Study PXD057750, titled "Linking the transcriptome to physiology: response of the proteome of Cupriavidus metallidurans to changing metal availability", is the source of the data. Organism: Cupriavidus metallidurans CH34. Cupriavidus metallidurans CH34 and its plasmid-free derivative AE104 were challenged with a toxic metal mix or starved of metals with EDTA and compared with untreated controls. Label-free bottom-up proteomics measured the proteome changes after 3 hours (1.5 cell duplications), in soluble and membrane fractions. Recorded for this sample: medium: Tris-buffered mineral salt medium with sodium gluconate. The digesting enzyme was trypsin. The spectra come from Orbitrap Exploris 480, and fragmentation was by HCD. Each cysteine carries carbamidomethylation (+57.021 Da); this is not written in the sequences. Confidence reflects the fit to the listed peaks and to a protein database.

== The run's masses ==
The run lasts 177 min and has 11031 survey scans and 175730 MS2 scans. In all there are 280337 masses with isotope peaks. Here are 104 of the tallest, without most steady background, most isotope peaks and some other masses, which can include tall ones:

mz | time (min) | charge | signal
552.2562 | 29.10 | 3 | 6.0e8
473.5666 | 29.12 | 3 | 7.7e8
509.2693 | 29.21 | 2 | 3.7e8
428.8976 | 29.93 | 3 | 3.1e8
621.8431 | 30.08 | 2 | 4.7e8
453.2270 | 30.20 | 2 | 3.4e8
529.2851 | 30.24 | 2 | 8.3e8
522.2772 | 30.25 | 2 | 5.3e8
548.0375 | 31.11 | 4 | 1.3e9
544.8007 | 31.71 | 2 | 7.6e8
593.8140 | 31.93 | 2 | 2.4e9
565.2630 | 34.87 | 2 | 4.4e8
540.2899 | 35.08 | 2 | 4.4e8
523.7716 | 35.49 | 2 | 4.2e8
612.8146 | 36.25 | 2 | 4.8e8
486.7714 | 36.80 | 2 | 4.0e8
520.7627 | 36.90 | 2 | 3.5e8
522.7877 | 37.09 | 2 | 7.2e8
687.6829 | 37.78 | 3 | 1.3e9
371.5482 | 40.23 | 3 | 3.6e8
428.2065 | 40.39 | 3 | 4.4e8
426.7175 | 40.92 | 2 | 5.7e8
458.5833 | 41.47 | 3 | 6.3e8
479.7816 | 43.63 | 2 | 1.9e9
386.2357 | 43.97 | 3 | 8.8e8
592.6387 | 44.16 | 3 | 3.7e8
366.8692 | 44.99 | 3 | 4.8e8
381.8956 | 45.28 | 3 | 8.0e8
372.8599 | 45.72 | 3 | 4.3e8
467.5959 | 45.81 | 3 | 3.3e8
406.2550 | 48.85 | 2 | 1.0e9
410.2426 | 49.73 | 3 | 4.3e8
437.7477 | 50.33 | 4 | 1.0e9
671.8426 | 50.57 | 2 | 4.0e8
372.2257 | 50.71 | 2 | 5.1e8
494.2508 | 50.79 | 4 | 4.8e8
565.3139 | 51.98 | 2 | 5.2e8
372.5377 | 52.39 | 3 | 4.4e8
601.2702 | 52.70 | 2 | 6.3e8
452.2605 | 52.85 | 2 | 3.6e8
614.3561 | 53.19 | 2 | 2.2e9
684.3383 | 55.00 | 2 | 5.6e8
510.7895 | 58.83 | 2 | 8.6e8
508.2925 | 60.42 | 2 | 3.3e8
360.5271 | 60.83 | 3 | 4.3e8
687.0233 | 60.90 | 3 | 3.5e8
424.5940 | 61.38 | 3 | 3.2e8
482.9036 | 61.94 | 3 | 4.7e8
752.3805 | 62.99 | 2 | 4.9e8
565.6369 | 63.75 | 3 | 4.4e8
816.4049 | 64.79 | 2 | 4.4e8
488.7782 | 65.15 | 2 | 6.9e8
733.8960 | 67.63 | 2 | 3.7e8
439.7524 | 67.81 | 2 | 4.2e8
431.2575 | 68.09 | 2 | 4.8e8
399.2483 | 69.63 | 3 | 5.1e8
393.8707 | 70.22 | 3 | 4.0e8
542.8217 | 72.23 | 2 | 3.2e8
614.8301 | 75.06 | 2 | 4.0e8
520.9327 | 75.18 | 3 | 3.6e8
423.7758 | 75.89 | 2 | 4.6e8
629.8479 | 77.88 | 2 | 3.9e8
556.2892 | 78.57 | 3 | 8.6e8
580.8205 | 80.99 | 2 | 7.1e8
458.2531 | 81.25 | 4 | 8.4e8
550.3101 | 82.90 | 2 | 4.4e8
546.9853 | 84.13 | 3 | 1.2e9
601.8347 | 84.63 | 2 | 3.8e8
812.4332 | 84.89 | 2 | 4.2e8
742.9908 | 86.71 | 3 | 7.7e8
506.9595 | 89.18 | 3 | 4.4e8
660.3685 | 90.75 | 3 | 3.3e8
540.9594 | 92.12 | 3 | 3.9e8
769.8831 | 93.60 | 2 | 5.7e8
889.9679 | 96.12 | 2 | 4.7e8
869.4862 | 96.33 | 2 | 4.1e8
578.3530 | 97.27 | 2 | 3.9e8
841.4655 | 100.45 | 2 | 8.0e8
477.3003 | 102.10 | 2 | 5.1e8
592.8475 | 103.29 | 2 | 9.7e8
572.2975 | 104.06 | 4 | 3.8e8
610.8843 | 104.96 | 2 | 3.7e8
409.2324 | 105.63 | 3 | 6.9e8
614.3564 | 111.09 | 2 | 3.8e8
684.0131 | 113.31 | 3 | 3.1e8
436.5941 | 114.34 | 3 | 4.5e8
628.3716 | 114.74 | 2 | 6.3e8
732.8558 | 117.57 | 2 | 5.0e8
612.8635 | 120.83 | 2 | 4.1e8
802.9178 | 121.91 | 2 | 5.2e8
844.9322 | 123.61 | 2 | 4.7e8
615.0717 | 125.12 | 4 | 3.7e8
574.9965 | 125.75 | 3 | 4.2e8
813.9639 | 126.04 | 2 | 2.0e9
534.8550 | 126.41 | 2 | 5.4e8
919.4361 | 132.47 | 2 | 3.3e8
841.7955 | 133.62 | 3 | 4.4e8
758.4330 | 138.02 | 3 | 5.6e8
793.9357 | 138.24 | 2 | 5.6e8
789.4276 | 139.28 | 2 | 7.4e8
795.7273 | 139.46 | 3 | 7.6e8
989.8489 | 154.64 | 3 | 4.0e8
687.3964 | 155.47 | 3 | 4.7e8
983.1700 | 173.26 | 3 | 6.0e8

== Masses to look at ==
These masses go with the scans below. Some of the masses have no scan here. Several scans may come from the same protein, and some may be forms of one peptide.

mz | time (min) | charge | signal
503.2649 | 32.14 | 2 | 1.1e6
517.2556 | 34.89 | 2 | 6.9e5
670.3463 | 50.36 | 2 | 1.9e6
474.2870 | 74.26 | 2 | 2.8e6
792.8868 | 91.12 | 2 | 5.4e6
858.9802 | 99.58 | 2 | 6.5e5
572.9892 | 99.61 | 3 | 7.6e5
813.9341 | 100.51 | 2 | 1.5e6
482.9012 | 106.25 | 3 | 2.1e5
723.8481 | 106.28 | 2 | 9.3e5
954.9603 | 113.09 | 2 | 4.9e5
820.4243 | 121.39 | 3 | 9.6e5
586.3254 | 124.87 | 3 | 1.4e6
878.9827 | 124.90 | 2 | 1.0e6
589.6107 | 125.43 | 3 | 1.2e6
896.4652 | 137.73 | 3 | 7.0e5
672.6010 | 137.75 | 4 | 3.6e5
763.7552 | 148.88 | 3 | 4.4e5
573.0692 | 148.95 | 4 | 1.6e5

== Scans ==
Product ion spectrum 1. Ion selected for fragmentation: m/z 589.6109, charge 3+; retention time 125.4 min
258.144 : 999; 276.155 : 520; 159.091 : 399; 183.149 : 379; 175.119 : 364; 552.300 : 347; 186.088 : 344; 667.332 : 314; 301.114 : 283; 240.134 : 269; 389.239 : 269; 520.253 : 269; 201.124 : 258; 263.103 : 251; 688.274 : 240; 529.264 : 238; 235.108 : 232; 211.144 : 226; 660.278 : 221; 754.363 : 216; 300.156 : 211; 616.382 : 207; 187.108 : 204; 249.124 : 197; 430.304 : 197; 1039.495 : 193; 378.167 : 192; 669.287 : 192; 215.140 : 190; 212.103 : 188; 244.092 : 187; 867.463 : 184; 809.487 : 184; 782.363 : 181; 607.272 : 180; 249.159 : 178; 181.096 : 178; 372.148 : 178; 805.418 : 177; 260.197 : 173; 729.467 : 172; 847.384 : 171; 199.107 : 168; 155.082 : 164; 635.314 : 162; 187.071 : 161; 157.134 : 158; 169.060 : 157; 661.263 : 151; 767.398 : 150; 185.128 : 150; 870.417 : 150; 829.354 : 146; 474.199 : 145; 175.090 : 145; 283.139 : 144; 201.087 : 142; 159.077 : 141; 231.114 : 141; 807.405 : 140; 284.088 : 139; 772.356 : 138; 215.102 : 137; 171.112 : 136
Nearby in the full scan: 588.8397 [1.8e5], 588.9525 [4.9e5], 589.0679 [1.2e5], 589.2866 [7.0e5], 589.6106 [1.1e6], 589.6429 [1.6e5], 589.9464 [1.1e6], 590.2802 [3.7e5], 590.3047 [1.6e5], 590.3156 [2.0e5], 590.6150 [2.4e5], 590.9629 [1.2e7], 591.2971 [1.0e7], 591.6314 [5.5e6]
Annotated peaks: none made
Likeliest peptide: unassigned

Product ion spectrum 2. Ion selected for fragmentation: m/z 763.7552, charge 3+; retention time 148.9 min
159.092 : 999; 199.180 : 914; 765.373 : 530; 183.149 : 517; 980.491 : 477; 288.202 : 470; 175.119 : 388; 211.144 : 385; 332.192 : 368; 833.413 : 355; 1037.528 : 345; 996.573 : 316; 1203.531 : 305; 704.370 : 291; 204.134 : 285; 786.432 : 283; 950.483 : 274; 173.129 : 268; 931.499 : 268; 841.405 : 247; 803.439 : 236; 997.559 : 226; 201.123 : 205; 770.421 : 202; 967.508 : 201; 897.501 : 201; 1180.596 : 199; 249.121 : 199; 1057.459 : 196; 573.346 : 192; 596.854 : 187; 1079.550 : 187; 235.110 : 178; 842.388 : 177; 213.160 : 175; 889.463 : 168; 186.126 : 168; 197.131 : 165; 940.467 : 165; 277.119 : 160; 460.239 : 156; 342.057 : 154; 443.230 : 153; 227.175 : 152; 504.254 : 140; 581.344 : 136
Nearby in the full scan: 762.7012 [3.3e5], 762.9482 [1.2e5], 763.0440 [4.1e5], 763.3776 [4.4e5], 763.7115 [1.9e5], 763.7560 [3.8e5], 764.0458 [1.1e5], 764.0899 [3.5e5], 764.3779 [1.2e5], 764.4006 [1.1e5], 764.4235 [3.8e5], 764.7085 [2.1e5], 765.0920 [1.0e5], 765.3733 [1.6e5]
Annotated peaks: 204.134 is y2 +GK, 332.192 is y4 +GA, 704.370 is y7 +MLQ, 833.413 is y8 +E, 980.491 is y9 +F, 1079.550 is y10 +V, 1180.596 is y11 +T, 227.175 is b2 +LI, 897.501 is b9, 996.573 is b10 +V, 443.230 is y5-NH3, 596.854 is b12-H2O++, 199.180 is a2
Likeliest peptide: LISATKPADVITVFEMLQGAGK
Match confidence: 99%
Protein: Replicative DNA helicase (dnaB, Q1LLX2)

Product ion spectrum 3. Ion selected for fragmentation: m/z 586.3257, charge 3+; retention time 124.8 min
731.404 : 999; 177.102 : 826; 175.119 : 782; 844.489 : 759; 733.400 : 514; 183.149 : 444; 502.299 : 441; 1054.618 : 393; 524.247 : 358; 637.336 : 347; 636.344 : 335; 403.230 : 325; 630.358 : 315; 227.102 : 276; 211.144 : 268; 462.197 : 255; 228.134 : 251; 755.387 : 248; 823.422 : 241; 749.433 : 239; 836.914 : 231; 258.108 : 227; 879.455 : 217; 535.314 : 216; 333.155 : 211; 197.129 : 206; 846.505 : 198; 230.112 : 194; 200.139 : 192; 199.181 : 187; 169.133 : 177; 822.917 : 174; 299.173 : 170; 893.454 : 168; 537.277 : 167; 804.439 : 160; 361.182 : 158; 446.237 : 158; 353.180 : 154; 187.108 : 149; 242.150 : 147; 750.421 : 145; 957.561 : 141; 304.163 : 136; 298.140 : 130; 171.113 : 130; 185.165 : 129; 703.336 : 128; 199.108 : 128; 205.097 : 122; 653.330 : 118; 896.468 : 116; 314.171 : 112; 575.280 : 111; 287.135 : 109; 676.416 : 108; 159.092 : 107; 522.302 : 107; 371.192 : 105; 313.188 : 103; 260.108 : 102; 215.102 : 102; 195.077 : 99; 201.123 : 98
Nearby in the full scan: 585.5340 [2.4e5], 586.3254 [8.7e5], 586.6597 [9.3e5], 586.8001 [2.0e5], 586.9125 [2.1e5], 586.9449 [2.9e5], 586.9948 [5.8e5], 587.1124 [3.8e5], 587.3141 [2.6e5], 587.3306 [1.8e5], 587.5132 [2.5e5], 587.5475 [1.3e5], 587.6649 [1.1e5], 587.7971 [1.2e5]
Annotated peaks: 175.119 is y1 +R, 304.163 is y2 +E, 403.230 is y3 +V, 502.299 is y4 +V, 630.358 is y5 +Q, 731.404 is y6 +T, 844.489 is y7 +L, 957.561 is y8 +L, 1054.618 is y9 +P, 205.097 is b2 +GF, 333.155 is b3 +Q, 462.197 is b4 +E, 575.280 is b5 +I, 703.336 is b6 +Q, 287.135 is y2-NH3, 177.102 is a2, 183.149 is int PL-CO, 200.139 is int QV-CO, 211.144 is int PL, 228.134 is int QV, 230.112 is int TQ, 242.150 is int IQ, 258.108 is int QE, 353.180 is int QEI-H2O, 371.192 is int QEI
Likeliest peptide: GFQEIQPLLTQVVER
Match confidence: 99%
Protein: Replicative DNA helicase (dnaB, Q1LLX2)

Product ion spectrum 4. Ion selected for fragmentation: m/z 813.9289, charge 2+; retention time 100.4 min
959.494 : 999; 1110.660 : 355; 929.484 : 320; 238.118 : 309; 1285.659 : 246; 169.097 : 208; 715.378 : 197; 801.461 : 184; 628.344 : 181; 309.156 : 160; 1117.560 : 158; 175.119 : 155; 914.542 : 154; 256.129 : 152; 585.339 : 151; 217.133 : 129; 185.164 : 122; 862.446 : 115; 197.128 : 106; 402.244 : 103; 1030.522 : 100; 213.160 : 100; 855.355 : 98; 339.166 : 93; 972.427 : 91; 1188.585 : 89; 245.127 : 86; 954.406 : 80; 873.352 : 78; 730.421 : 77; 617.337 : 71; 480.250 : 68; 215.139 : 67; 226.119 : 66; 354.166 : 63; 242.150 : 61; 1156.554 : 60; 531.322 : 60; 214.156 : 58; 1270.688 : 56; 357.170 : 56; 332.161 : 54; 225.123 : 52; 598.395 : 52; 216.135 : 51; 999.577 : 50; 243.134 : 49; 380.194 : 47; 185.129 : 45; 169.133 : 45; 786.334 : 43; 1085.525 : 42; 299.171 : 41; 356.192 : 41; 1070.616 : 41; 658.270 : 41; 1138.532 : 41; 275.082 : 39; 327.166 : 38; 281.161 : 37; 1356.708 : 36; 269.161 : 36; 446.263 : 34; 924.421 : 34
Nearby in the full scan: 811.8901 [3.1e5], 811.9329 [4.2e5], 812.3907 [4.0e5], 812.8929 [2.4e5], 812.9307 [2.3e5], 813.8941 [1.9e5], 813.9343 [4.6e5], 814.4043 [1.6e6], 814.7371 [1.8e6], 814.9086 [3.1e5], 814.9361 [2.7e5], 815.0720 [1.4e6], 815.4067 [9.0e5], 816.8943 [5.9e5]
Annotated peaks: 175.119 is y1 +R, 402.244 is y3 +LN, 617.337 is y5 +SQ, 730.421 is y6 +L, 801.461 is y7 +A, 914.542 is y8 +I, 1110.660 is y10 +PV, 1270.688 is y11 +C, 243.134 is b2 +EL, 357.170 is b3 +N, 225.123 is b2-H2O, 339.166 is b3-H2O, 215.139 is a2, 356.192 is int QLN
Likeliest peptide: ELNCPVIALSQLNR
Match confidence: 90%
Protein: Replicative DNA helicase (dnaB, Q1LLX2)

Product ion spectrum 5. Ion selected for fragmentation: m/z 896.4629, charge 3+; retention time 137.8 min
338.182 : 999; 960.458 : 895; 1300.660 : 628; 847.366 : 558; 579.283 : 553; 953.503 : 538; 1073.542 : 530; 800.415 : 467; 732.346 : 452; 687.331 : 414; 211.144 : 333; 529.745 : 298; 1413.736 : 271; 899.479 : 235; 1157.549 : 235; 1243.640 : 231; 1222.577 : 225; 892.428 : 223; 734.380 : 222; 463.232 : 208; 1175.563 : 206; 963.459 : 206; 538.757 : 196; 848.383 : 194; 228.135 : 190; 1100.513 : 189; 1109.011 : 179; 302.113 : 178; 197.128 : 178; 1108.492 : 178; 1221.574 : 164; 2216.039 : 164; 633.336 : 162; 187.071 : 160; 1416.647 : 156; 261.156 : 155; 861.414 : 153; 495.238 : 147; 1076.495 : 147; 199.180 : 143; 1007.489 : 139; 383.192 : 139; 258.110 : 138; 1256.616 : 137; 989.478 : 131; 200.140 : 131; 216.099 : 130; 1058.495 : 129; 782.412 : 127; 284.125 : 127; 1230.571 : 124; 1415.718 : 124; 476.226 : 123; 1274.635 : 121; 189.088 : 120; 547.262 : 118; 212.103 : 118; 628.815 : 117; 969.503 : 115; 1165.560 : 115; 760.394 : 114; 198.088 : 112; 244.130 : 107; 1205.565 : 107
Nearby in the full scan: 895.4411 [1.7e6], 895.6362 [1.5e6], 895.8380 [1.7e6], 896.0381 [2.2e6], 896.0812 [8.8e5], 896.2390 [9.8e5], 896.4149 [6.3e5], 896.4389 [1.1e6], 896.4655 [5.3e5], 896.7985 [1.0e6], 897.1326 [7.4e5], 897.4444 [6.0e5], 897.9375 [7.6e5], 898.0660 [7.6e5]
Annotated peaks: 476.226 is y3 +WDR, 547.262 is y4 +A, 732.346 is y6 +NA, 847.366 is y7 +D, 960.458 is y8 +L, 1073.542 is y9 +L, 1243.640 is y11 +GL, 1300.660 is y12 +G, 1413.736 is y13 +L, 800.415 is y15++ +SV, 197.128 is b2 +VP, 760.394 is b7, 1175.563 is b11, 1274.635 is b12 +V, 1157.549 is b11-H2O, 579.283 is b11-H2O++, 1256.616 is b12-H2O, 628.815 is b12-H2O++, 969.503 is b19-H2O++, 198.088 is int QS-H2O, 216.099 is int QS, 228.135 is int LGG, 258.110 is int EQ, 302.113 is int WD
Likeliest peptide: VPPHSIEAEQSVLGGLLLDNAAWDR
Match confidence: 99%
Protein: Replicative DNA helicase (dnaB, Q1LLX2)
Apparently also in the isolation window: KADGSLDLVSTSNAATPLTTDAKPLLTCDVWEHAYYIDYR/5 at m/z 895.04, with 200.140 is b2, 338.182 is y2, 687.331 is b7, 899.479 is b9, 963.459 is y7, 1100.513 is y8

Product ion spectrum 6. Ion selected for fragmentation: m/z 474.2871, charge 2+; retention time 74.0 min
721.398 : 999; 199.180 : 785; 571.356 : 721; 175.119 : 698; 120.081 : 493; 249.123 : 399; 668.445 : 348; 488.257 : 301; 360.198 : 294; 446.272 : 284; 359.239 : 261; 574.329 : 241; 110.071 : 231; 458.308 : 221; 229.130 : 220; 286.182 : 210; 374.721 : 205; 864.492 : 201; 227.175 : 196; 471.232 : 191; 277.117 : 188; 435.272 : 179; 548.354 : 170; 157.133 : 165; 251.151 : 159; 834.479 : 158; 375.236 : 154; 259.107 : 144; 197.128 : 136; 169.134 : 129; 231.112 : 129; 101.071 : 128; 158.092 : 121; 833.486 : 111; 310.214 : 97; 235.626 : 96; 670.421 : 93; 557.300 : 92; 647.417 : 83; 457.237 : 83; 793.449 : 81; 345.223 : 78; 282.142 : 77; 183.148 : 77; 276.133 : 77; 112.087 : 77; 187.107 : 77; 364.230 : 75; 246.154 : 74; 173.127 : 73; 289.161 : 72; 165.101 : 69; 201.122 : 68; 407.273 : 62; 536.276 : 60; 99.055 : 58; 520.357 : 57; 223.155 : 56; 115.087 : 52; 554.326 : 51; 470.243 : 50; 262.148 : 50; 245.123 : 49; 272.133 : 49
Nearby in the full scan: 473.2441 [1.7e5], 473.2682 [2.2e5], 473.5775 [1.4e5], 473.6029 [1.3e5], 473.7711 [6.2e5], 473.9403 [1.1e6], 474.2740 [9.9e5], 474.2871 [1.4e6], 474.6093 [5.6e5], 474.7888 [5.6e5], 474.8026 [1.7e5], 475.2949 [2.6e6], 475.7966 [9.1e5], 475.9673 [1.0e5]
Annotated peaks: 175.119 is y1 +R, 246.154 is y2 +A, 359.239 is y3 +I, 446.272 is y4 +S, 574.329 is y5 +Q, 721.398 is y6 +F, 834.479 is y7 +I, 227.175 is b2 +LI, 158.092 is y1-NH3, 229.130 is y2-NH3, 557.300 is y5-NH3, 199.180 is a2, 101.071 is imm. Q, 112.087 is imm. R-NH3, 120.081 is imm. F
Likeliest peptide: LIFQSIAR
Match confidence: 99%
Protein: Replicative DNA helicase (dnaB, Q1LLX2)
Apparently also in the isolation window: ALLHLVADVQANR/3 at m/z 473.94, with 289.161 is y2, 360.198 is y3, 435.272 is b4, 488.257 is y4, 548.354 is b5, 647.417 is b6, 833.486 is b8

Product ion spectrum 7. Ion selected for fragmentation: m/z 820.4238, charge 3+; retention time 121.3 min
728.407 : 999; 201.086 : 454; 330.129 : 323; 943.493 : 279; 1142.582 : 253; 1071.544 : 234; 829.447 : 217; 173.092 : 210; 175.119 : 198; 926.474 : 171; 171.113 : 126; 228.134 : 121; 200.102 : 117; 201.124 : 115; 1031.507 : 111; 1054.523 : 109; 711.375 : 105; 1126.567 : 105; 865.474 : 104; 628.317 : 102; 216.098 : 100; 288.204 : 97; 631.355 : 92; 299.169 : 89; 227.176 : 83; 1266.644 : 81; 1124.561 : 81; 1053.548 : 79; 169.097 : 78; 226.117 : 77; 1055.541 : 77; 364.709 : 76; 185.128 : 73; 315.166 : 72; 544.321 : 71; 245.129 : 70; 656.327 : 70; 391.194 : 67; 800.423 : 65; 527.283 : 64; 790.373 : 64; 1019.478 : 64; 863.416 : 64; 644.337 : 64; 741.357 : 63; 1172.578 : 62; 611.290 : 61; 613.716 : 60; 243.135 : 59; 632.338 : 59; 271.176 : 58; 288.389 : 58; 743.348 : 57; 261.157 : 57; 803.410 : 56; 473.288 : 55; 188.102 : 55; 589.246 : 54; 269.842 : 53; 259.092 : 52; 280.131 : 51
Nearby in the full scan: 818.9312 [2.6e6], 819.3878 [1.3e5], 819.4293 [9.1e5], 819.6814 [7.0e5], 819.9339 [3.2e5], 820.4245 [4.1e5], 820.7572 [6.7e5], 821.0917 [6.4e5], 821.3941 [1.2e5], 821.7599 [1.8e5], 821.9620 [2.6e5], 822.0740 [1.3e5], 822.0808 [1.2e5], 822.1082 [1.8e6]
Annotated peaks: 175.119 is y1 +R, 288.204 is y2 +I, 473.288 is y4 +AN, 544.321 is y5 +A, 631.355 is y6 +S, 728.407 is y7 +P, 364.709 is y7++, 829.447 is y8 +T, 943.493 is y9 +N, 1071.544 is y10 +Q, 1142.582 is y11 +A, 201.086 is b2 +AE, 330.129 is b3 +E, 656.327 is b7, 271.176 is y2-NH3, 527.283 is y5-NH3, 711.375 is y7-NH3, 926.474 is y9-NH3, 1053.548 is y10-H2O, 1054.523 is y10-NH3, 1124.561 is y11-H2O, 173.092 is a2, 171.113 is int GL, 185.128 is int LA, 188.102 is int NT-CO, 200.102 is int AQ, 201.124 is int SL, 216.098 is int NT, 228.134 is int LN, 259.092 is int EE, 299.169 is int ANI, 315.166 is int LNS
Likeliest peptide: AEEVGGLAYLNSLAQNTPSAANIR
Match confidence: 99%
Protein: Replicative DNA helicase (dnaB, Q1LLX2)

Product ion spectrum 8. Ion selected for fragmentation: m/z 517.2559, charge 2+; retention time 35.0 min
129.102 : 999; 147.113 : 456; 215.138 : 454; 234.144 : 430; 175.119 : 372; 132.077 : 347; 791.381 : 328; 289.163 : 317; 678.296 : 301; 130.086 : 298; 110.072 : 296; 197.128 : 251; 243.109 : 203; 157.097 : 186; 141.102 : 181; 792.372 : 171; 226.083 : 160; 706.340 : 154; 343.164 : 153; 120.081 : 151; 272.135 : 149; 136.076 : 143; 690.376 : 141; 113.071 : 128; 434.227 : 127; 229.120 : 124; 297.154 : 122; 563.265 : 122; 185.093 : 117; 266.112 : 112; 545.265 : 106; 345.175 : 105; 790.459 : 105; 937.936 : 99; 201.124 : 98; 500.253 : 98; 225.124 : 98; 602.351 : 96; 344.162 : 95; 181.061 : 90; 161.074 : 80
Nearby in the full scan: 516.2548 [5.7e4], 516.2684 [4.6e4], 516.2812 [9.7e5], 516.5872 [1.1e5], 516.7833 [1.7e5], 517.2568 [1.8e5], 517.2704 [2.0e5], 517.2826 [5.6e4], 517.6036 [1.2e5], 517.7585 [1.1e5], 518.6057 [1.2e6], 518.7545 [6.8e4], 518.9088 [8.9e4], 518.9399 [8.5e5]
Annotated peaks: 147.113 is y1 +K, 234.144 is y2 +S, 434.227 is y4 +AE, 563.265 is y5 +E, 678.296 is y6 +D, 791.381 is y7 +L, 129.102 is y1-H2O, 130.086 is y1-NH3, 345.175 is y3-H2O, 545.265 is y5-H2O, 225.124 is b2-H2O, 215.138 is a2
Likeliest peptide: ELLDEAESK
Match confidence: 99%
Protein: Replicative DNA helicase (dnaB, Q1LLX2)

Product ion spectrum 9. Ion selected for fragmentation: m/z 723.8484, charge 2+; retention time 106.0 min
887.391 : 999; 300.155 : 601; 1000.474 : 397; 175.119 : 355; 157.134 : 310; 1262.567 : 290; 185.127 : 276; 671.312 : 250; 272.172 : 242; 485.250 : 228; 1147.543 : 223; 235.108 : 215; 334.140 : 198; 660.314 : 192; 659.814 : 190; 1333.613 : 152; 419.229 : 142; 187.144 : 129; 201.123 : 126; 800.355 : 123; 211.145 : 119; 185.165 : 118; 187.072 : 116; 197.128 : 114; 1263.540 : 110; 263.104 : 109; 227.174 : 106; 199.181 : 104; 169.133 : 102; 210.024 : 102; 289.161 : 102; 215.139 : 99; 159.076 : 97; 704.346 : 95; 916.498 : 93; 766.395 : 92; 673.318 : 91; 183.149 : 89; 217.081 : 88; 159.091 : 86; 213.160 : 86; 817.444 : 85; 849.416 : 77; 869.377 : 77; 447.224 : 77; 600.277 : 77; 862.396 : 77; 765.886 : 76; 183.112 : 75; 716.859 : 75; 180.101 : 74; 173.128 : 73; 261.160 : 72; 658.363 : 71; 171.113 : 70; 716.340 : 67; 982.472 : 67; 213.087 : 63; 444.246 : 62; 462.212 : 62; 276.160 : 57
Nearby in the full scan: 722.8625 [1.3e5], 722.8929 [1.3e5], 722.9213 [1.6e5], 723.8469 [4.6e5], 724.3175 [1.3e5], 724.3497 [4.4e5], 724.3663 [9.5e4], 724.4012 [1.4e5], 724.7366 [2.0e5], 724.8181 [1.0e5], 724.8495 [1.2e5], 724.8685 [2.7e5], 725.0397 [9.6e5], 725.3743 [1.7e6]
Annotated peaks: 175.119 is y1 +R, 485.250 is y3 +FY, 600.277 is y4 +D, 671.312 is y5 +A, 800.355 is y6 +E, 887.391 is y7 +S, 1000.474 is y8 +I, 1147.543 is y9 +F, 1262.567 is y10 +D, 1333.613 is y11 +A, 185.127 is b2 +IA, 300.155 is b3 +D, 447.224 is b4 +F, 869.377 is y7-H2O, 982.472 is y8-H2O, 157.134 is a2, 419.229 is a4, 159.076 is int AD-CO, 173.128 is int IS-CO, 183.112 is int IS-H2O, 187.072 is int AD, 201.123 is int IS, 217.081 is int SE, 235.108 is int DF-CO, 261.160 is int FI, 263.104 is int DF, 334.140 is int ADF
Likeliest peptide: IADFISEADFYR
Match confidence: 99%
Protein: Replicative DNA helicase (dnaB, Q1LLX2)

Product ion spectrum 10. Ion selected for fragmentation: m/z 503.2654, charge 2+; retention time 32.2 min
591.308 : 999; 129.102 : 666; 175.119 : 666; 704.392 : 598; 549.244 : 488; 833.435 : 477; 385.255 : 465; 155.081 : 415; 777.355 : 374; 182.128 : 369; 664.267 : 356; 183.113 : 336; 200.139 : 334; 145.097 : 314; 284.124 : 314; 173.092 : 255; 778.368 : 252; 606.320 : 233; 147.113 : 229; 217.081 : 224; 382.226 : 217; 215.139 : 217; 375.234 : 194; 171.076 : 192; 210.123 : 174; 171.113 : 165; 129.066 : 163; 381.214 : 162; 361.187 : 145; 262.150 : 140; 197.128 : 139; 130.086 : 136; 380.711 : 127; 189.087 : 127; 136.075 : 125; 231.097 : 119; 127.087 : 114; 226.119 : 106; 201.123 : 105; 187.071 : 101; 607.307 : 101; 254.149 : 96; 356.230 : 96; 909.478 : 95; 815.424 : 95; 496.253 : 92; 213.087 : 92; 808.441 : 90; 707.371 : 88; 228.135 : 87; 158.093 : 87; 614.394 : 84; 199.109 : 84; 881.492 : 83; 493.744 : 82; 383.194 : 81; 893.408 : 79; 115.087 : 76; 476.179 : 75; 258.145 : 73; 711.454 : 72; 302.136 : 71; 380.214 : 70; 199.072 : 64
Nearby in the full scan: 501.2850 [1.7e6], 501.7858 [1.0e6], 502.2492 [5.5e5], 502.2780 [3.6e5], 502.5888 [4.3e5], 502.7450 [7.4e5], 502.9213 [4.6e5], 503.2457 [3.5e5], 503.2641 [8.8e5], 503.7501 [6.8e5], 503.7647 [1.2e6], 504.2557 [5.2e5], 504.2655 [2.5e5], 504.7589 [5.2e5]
Annotated peaks: 175.119 is y1 +R, 262.150 is y2 +S, 375.234 is y3 +I, 591.308 is y5 +SE, 704.392 is y6 +I, 833.435 is y7 +E, 173.092 is b2 +AT, 302.136 is b3 +E, 158.093 is y1-NH3, 815.424 is y7-H2O, 155.081 is b2-H2O, 284.124 is b3-H2O, 145.097 is a2
Likeliest peptide: ATEISEISR
Match confidence: 99%
Protein: Replicative DNA helicase (dnaB, Q1LLX2)

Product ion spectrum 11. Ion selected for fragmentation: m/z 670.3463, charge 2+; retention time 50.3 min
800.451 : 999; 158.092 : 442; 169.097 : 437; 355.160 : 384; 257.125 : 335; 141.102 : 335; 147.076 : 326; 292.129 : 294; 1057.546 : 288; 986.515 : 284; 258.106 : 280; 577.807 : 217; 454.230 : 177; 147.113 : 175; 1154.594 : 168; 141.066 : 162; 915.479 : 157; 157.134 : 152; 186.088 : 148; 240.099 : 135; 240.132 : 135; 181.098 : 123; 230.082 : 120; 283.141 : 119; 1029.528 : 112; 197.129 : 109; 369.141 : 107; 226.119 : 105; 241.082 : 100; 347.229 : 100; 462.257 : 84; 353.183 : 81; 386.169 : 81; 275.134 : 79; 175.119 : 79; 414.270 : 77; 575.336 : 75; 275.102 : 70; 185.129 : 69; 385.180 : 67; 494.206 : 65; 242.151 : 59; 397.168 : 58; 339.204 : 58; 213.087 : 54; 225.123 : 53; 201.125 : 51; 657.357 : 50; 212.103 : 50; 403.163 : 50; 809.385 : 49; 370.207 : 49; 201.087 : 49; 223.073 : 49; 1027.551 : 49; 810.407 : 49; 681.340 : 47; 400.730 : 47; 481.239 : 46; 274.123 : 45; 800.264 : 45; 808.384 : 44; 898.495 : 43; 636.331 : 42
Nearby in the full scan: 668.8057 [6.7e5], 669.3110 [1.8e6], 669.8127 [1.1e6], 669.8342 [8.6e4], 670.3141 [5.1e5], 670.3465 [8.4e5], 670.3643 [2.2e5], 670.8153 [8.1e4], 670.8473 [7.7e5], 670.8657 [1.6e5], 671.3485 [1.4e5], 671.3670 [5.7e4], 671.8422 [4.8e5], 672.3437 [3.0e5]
Annotated peaks: 147.113 is y1 +K, 347.229 is y3 +SL, 462.257 is y4 +D, 575.336 is y5 +L, 800.451 is y7 +PQ, 400.730 is y7++, 915.479 is y8 +D, 986.515 is y9 +A, 1057.546 is y10 +A, 1154.594 is y11 +P, 577.807 is y11++, 186.088 is b2 +NA, 283.141 is b3 +P, 158.092 is a2, 240.132 is int APA, 339.204 is int PQL, 355.160 is int PAAD, 454.230 is int DPQL
Likeliest peptide: NAPAADPQLDSLK
Match confidence: 99%
Protein: Replicative DNA helicase (dnaB, Q1LLX2)

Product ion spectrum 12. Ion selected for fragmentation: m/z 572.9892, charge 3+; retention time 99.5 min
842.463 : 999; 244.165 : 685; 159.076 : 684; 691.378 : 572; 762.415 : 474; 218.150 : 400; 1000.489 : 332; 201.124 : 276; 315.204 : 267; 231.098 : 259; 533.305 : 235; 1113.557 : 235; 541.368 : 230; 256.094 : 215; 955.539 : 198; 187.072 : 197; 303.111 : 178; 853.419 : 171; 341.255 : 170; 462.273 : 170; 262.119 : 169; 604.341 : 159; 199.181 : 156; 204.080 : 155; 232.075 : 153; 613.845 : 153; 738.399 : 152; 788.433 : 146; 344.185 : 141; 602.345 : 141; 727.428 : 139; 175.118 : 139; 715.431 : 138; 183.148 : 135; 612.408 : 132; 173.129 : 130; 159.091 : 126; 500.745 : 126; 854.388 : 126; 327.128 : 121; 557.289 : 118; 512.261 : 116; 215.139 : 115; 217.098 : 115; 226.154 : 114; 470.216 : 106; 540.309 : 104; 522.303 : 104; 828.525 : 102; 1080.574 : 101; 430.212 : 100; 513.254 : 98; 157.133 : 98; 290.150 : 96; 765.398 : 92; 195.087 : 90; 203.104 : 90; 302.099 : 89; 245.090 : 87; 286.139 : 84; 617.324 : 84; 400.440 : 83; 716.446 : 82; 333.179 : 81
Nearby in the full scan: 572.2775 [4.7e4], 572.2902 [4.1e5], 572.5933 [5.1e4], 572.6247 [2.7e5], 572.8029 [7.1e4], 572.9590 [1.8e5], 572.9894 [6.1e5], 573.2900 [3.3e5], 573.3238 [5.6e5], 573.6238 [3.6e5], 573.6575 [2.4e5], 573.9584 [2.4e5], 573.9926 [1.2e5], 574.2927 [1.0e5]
Annotated peaks: 244.165 is y2 +PK, 315.204 is y3 +A, 462.273 is y4 +F, 533.305 is y5 +A, 604.341 is y6 +A, 691.378 is y7 +S, 762.415 is y8 +A, 738.399 is y15++, 341.255 is b3 +KLV, 541.368 is b5 +TV, 612.408 is b6 +A, 727.428 is b7 +D, 842.463 is b8 +D, 955.539 is b9 +I, 226.154 is y2-H2O, 286.139 is int VAD, 290.150 is int AAF, 302.099 is int ADD
Likeliest peptide: KLVTVADDIASAAFAPK
Match confidence: 99%
Protein: Replicative DNA helicase (dnaB, Q1LLX2)

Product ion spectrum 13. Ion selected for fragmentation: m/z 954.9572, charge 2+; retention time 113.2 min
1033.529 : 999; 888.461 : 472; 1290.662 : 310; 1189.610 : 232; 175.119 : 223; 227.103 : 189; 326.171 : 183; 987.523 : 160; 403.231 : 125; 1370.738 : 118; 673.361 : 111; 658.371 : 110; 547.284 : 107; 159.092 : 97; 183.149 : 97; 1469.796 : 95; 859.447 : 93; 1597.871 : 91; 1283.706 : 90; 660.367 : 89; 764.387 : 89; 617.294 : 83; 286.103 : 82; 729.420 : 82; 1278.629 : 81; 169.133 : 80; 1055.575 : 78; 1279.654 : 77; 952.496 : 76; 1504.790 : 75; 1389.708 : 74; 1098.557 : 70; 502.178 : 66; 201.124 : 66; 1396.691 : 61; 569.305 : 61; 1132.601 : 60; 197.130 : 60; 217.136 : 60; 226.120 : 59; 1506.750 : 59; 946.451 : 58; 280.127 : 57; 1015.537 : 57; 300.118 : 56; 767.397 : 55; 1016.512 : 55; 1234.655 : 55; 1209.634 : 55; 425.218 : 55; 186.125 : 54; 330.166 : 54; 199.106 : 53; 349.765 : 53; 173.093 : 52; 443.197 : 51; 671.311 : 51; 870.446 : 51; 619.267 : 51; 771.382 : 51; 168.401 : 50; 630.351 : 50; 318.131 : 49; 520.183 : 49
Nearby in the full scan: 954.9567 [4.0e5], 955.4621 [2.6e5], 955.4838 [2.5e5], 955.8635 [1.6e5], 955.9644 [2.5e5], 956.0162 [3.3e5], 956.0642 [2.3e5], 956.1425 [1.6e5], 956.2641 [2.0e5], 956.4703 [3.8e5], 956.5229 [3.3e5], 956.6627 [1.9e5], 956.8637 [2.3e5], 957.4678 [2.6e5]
Annotated peaks: 175.119 is y1 +R, 403.231 is y3 +LD, 1033.529 is y9, 1132.601 is y10 +V, 1189.610 is y11 +G, 1290.662 is y12 +T, 1504.790 is y14 +DV, 520.183 is b5, 619.267 is b6 +V, 1015.537 is y9-H2O, 1016.512 is y9-NH3, 888.461 is y17-H2O++, 286.103 is b3-H2O, 502.178 is b5-H2O, 946.451 is parent-NH3++, 169.133 is int VP-CO, 197.130 is int VP, 199.106 is int PT, 201.124 is int VT, 300.118 is int TTD-H2O, 318.131 is int TTD
Likeliest peptide: DSTTDVTGVPTGFIDLDR
Match confidence: 90%
Protein: Replicative DNA helicase (dnaB, Q1LLX2)
Apparently also in the isolation window: ASFPEVYQVPMLGGQSAK/2 at m/z 954.98, with 547.284 is y6, 660.367 is y7, 987.523 is y10, 1506.750 is y14

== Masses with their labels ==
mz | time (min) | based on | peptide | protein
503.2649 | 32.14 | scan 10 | ATEISEISR | dnaB
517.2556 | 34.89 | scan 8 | ELLDEAESK | dnaB
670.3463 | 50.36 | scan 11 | NAPAADPQLDSLK | dnaB
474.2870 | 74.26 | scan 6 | LIFQSIAR | dnaB
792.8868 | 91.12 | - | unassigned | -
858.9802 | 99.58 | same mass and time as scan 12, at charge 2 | KLVTVADDIASAAFAPK | dnaB
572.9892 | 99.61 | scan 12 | KLVTVADDIASAAFAPK | dnaB
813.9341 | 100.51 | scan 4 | ELNCPVIALSQLNR | dnaB
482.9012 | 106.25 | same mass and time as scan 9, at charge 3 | IADFISEADFYR | dnaB
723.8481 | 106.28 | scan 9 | IADFISEADFYR | dnaB
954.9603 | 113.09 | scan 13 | DSTTDVTGVPTGFIDLDR | dnaB
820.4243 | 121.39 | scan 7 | AEEVGGLAYLNSLAQNTPSAANIR | dnaB
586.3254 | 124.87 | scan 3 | GFQEIQPLLTQVVER | dnaB
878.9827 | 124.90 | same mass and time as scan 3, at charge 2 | GFQEIQPLLTQVVER | dnaB
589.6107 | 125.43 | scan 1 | unassigned | -
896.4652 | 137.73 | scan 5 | VPPHSIEAEQSVLGGLLLDNAAWDR | dnaB
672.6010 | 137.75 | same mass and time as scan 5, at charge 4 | VPPHSIEAEQSVLGGLLLDNAAWDR | dnaB
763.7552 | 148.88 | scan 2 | LISATKPADVITVFEMLQGAGK | dnaB
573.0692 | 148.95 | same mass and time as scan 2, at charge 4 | LISATKPADVITVFEMLQGAGK | dnaB

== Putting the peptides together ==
- Scans 2, 3, 4, 5, 6, 7, 8, 9, 10, 11, 12 and 13: 12 peptides of Replicative DNA helicase (dnaB, Q1LLX2). These scans cover residues 2-51, 56-109, 123-139, 145-153, 167-181, 189-206, 347-355 and 363-376 of its 463 residues.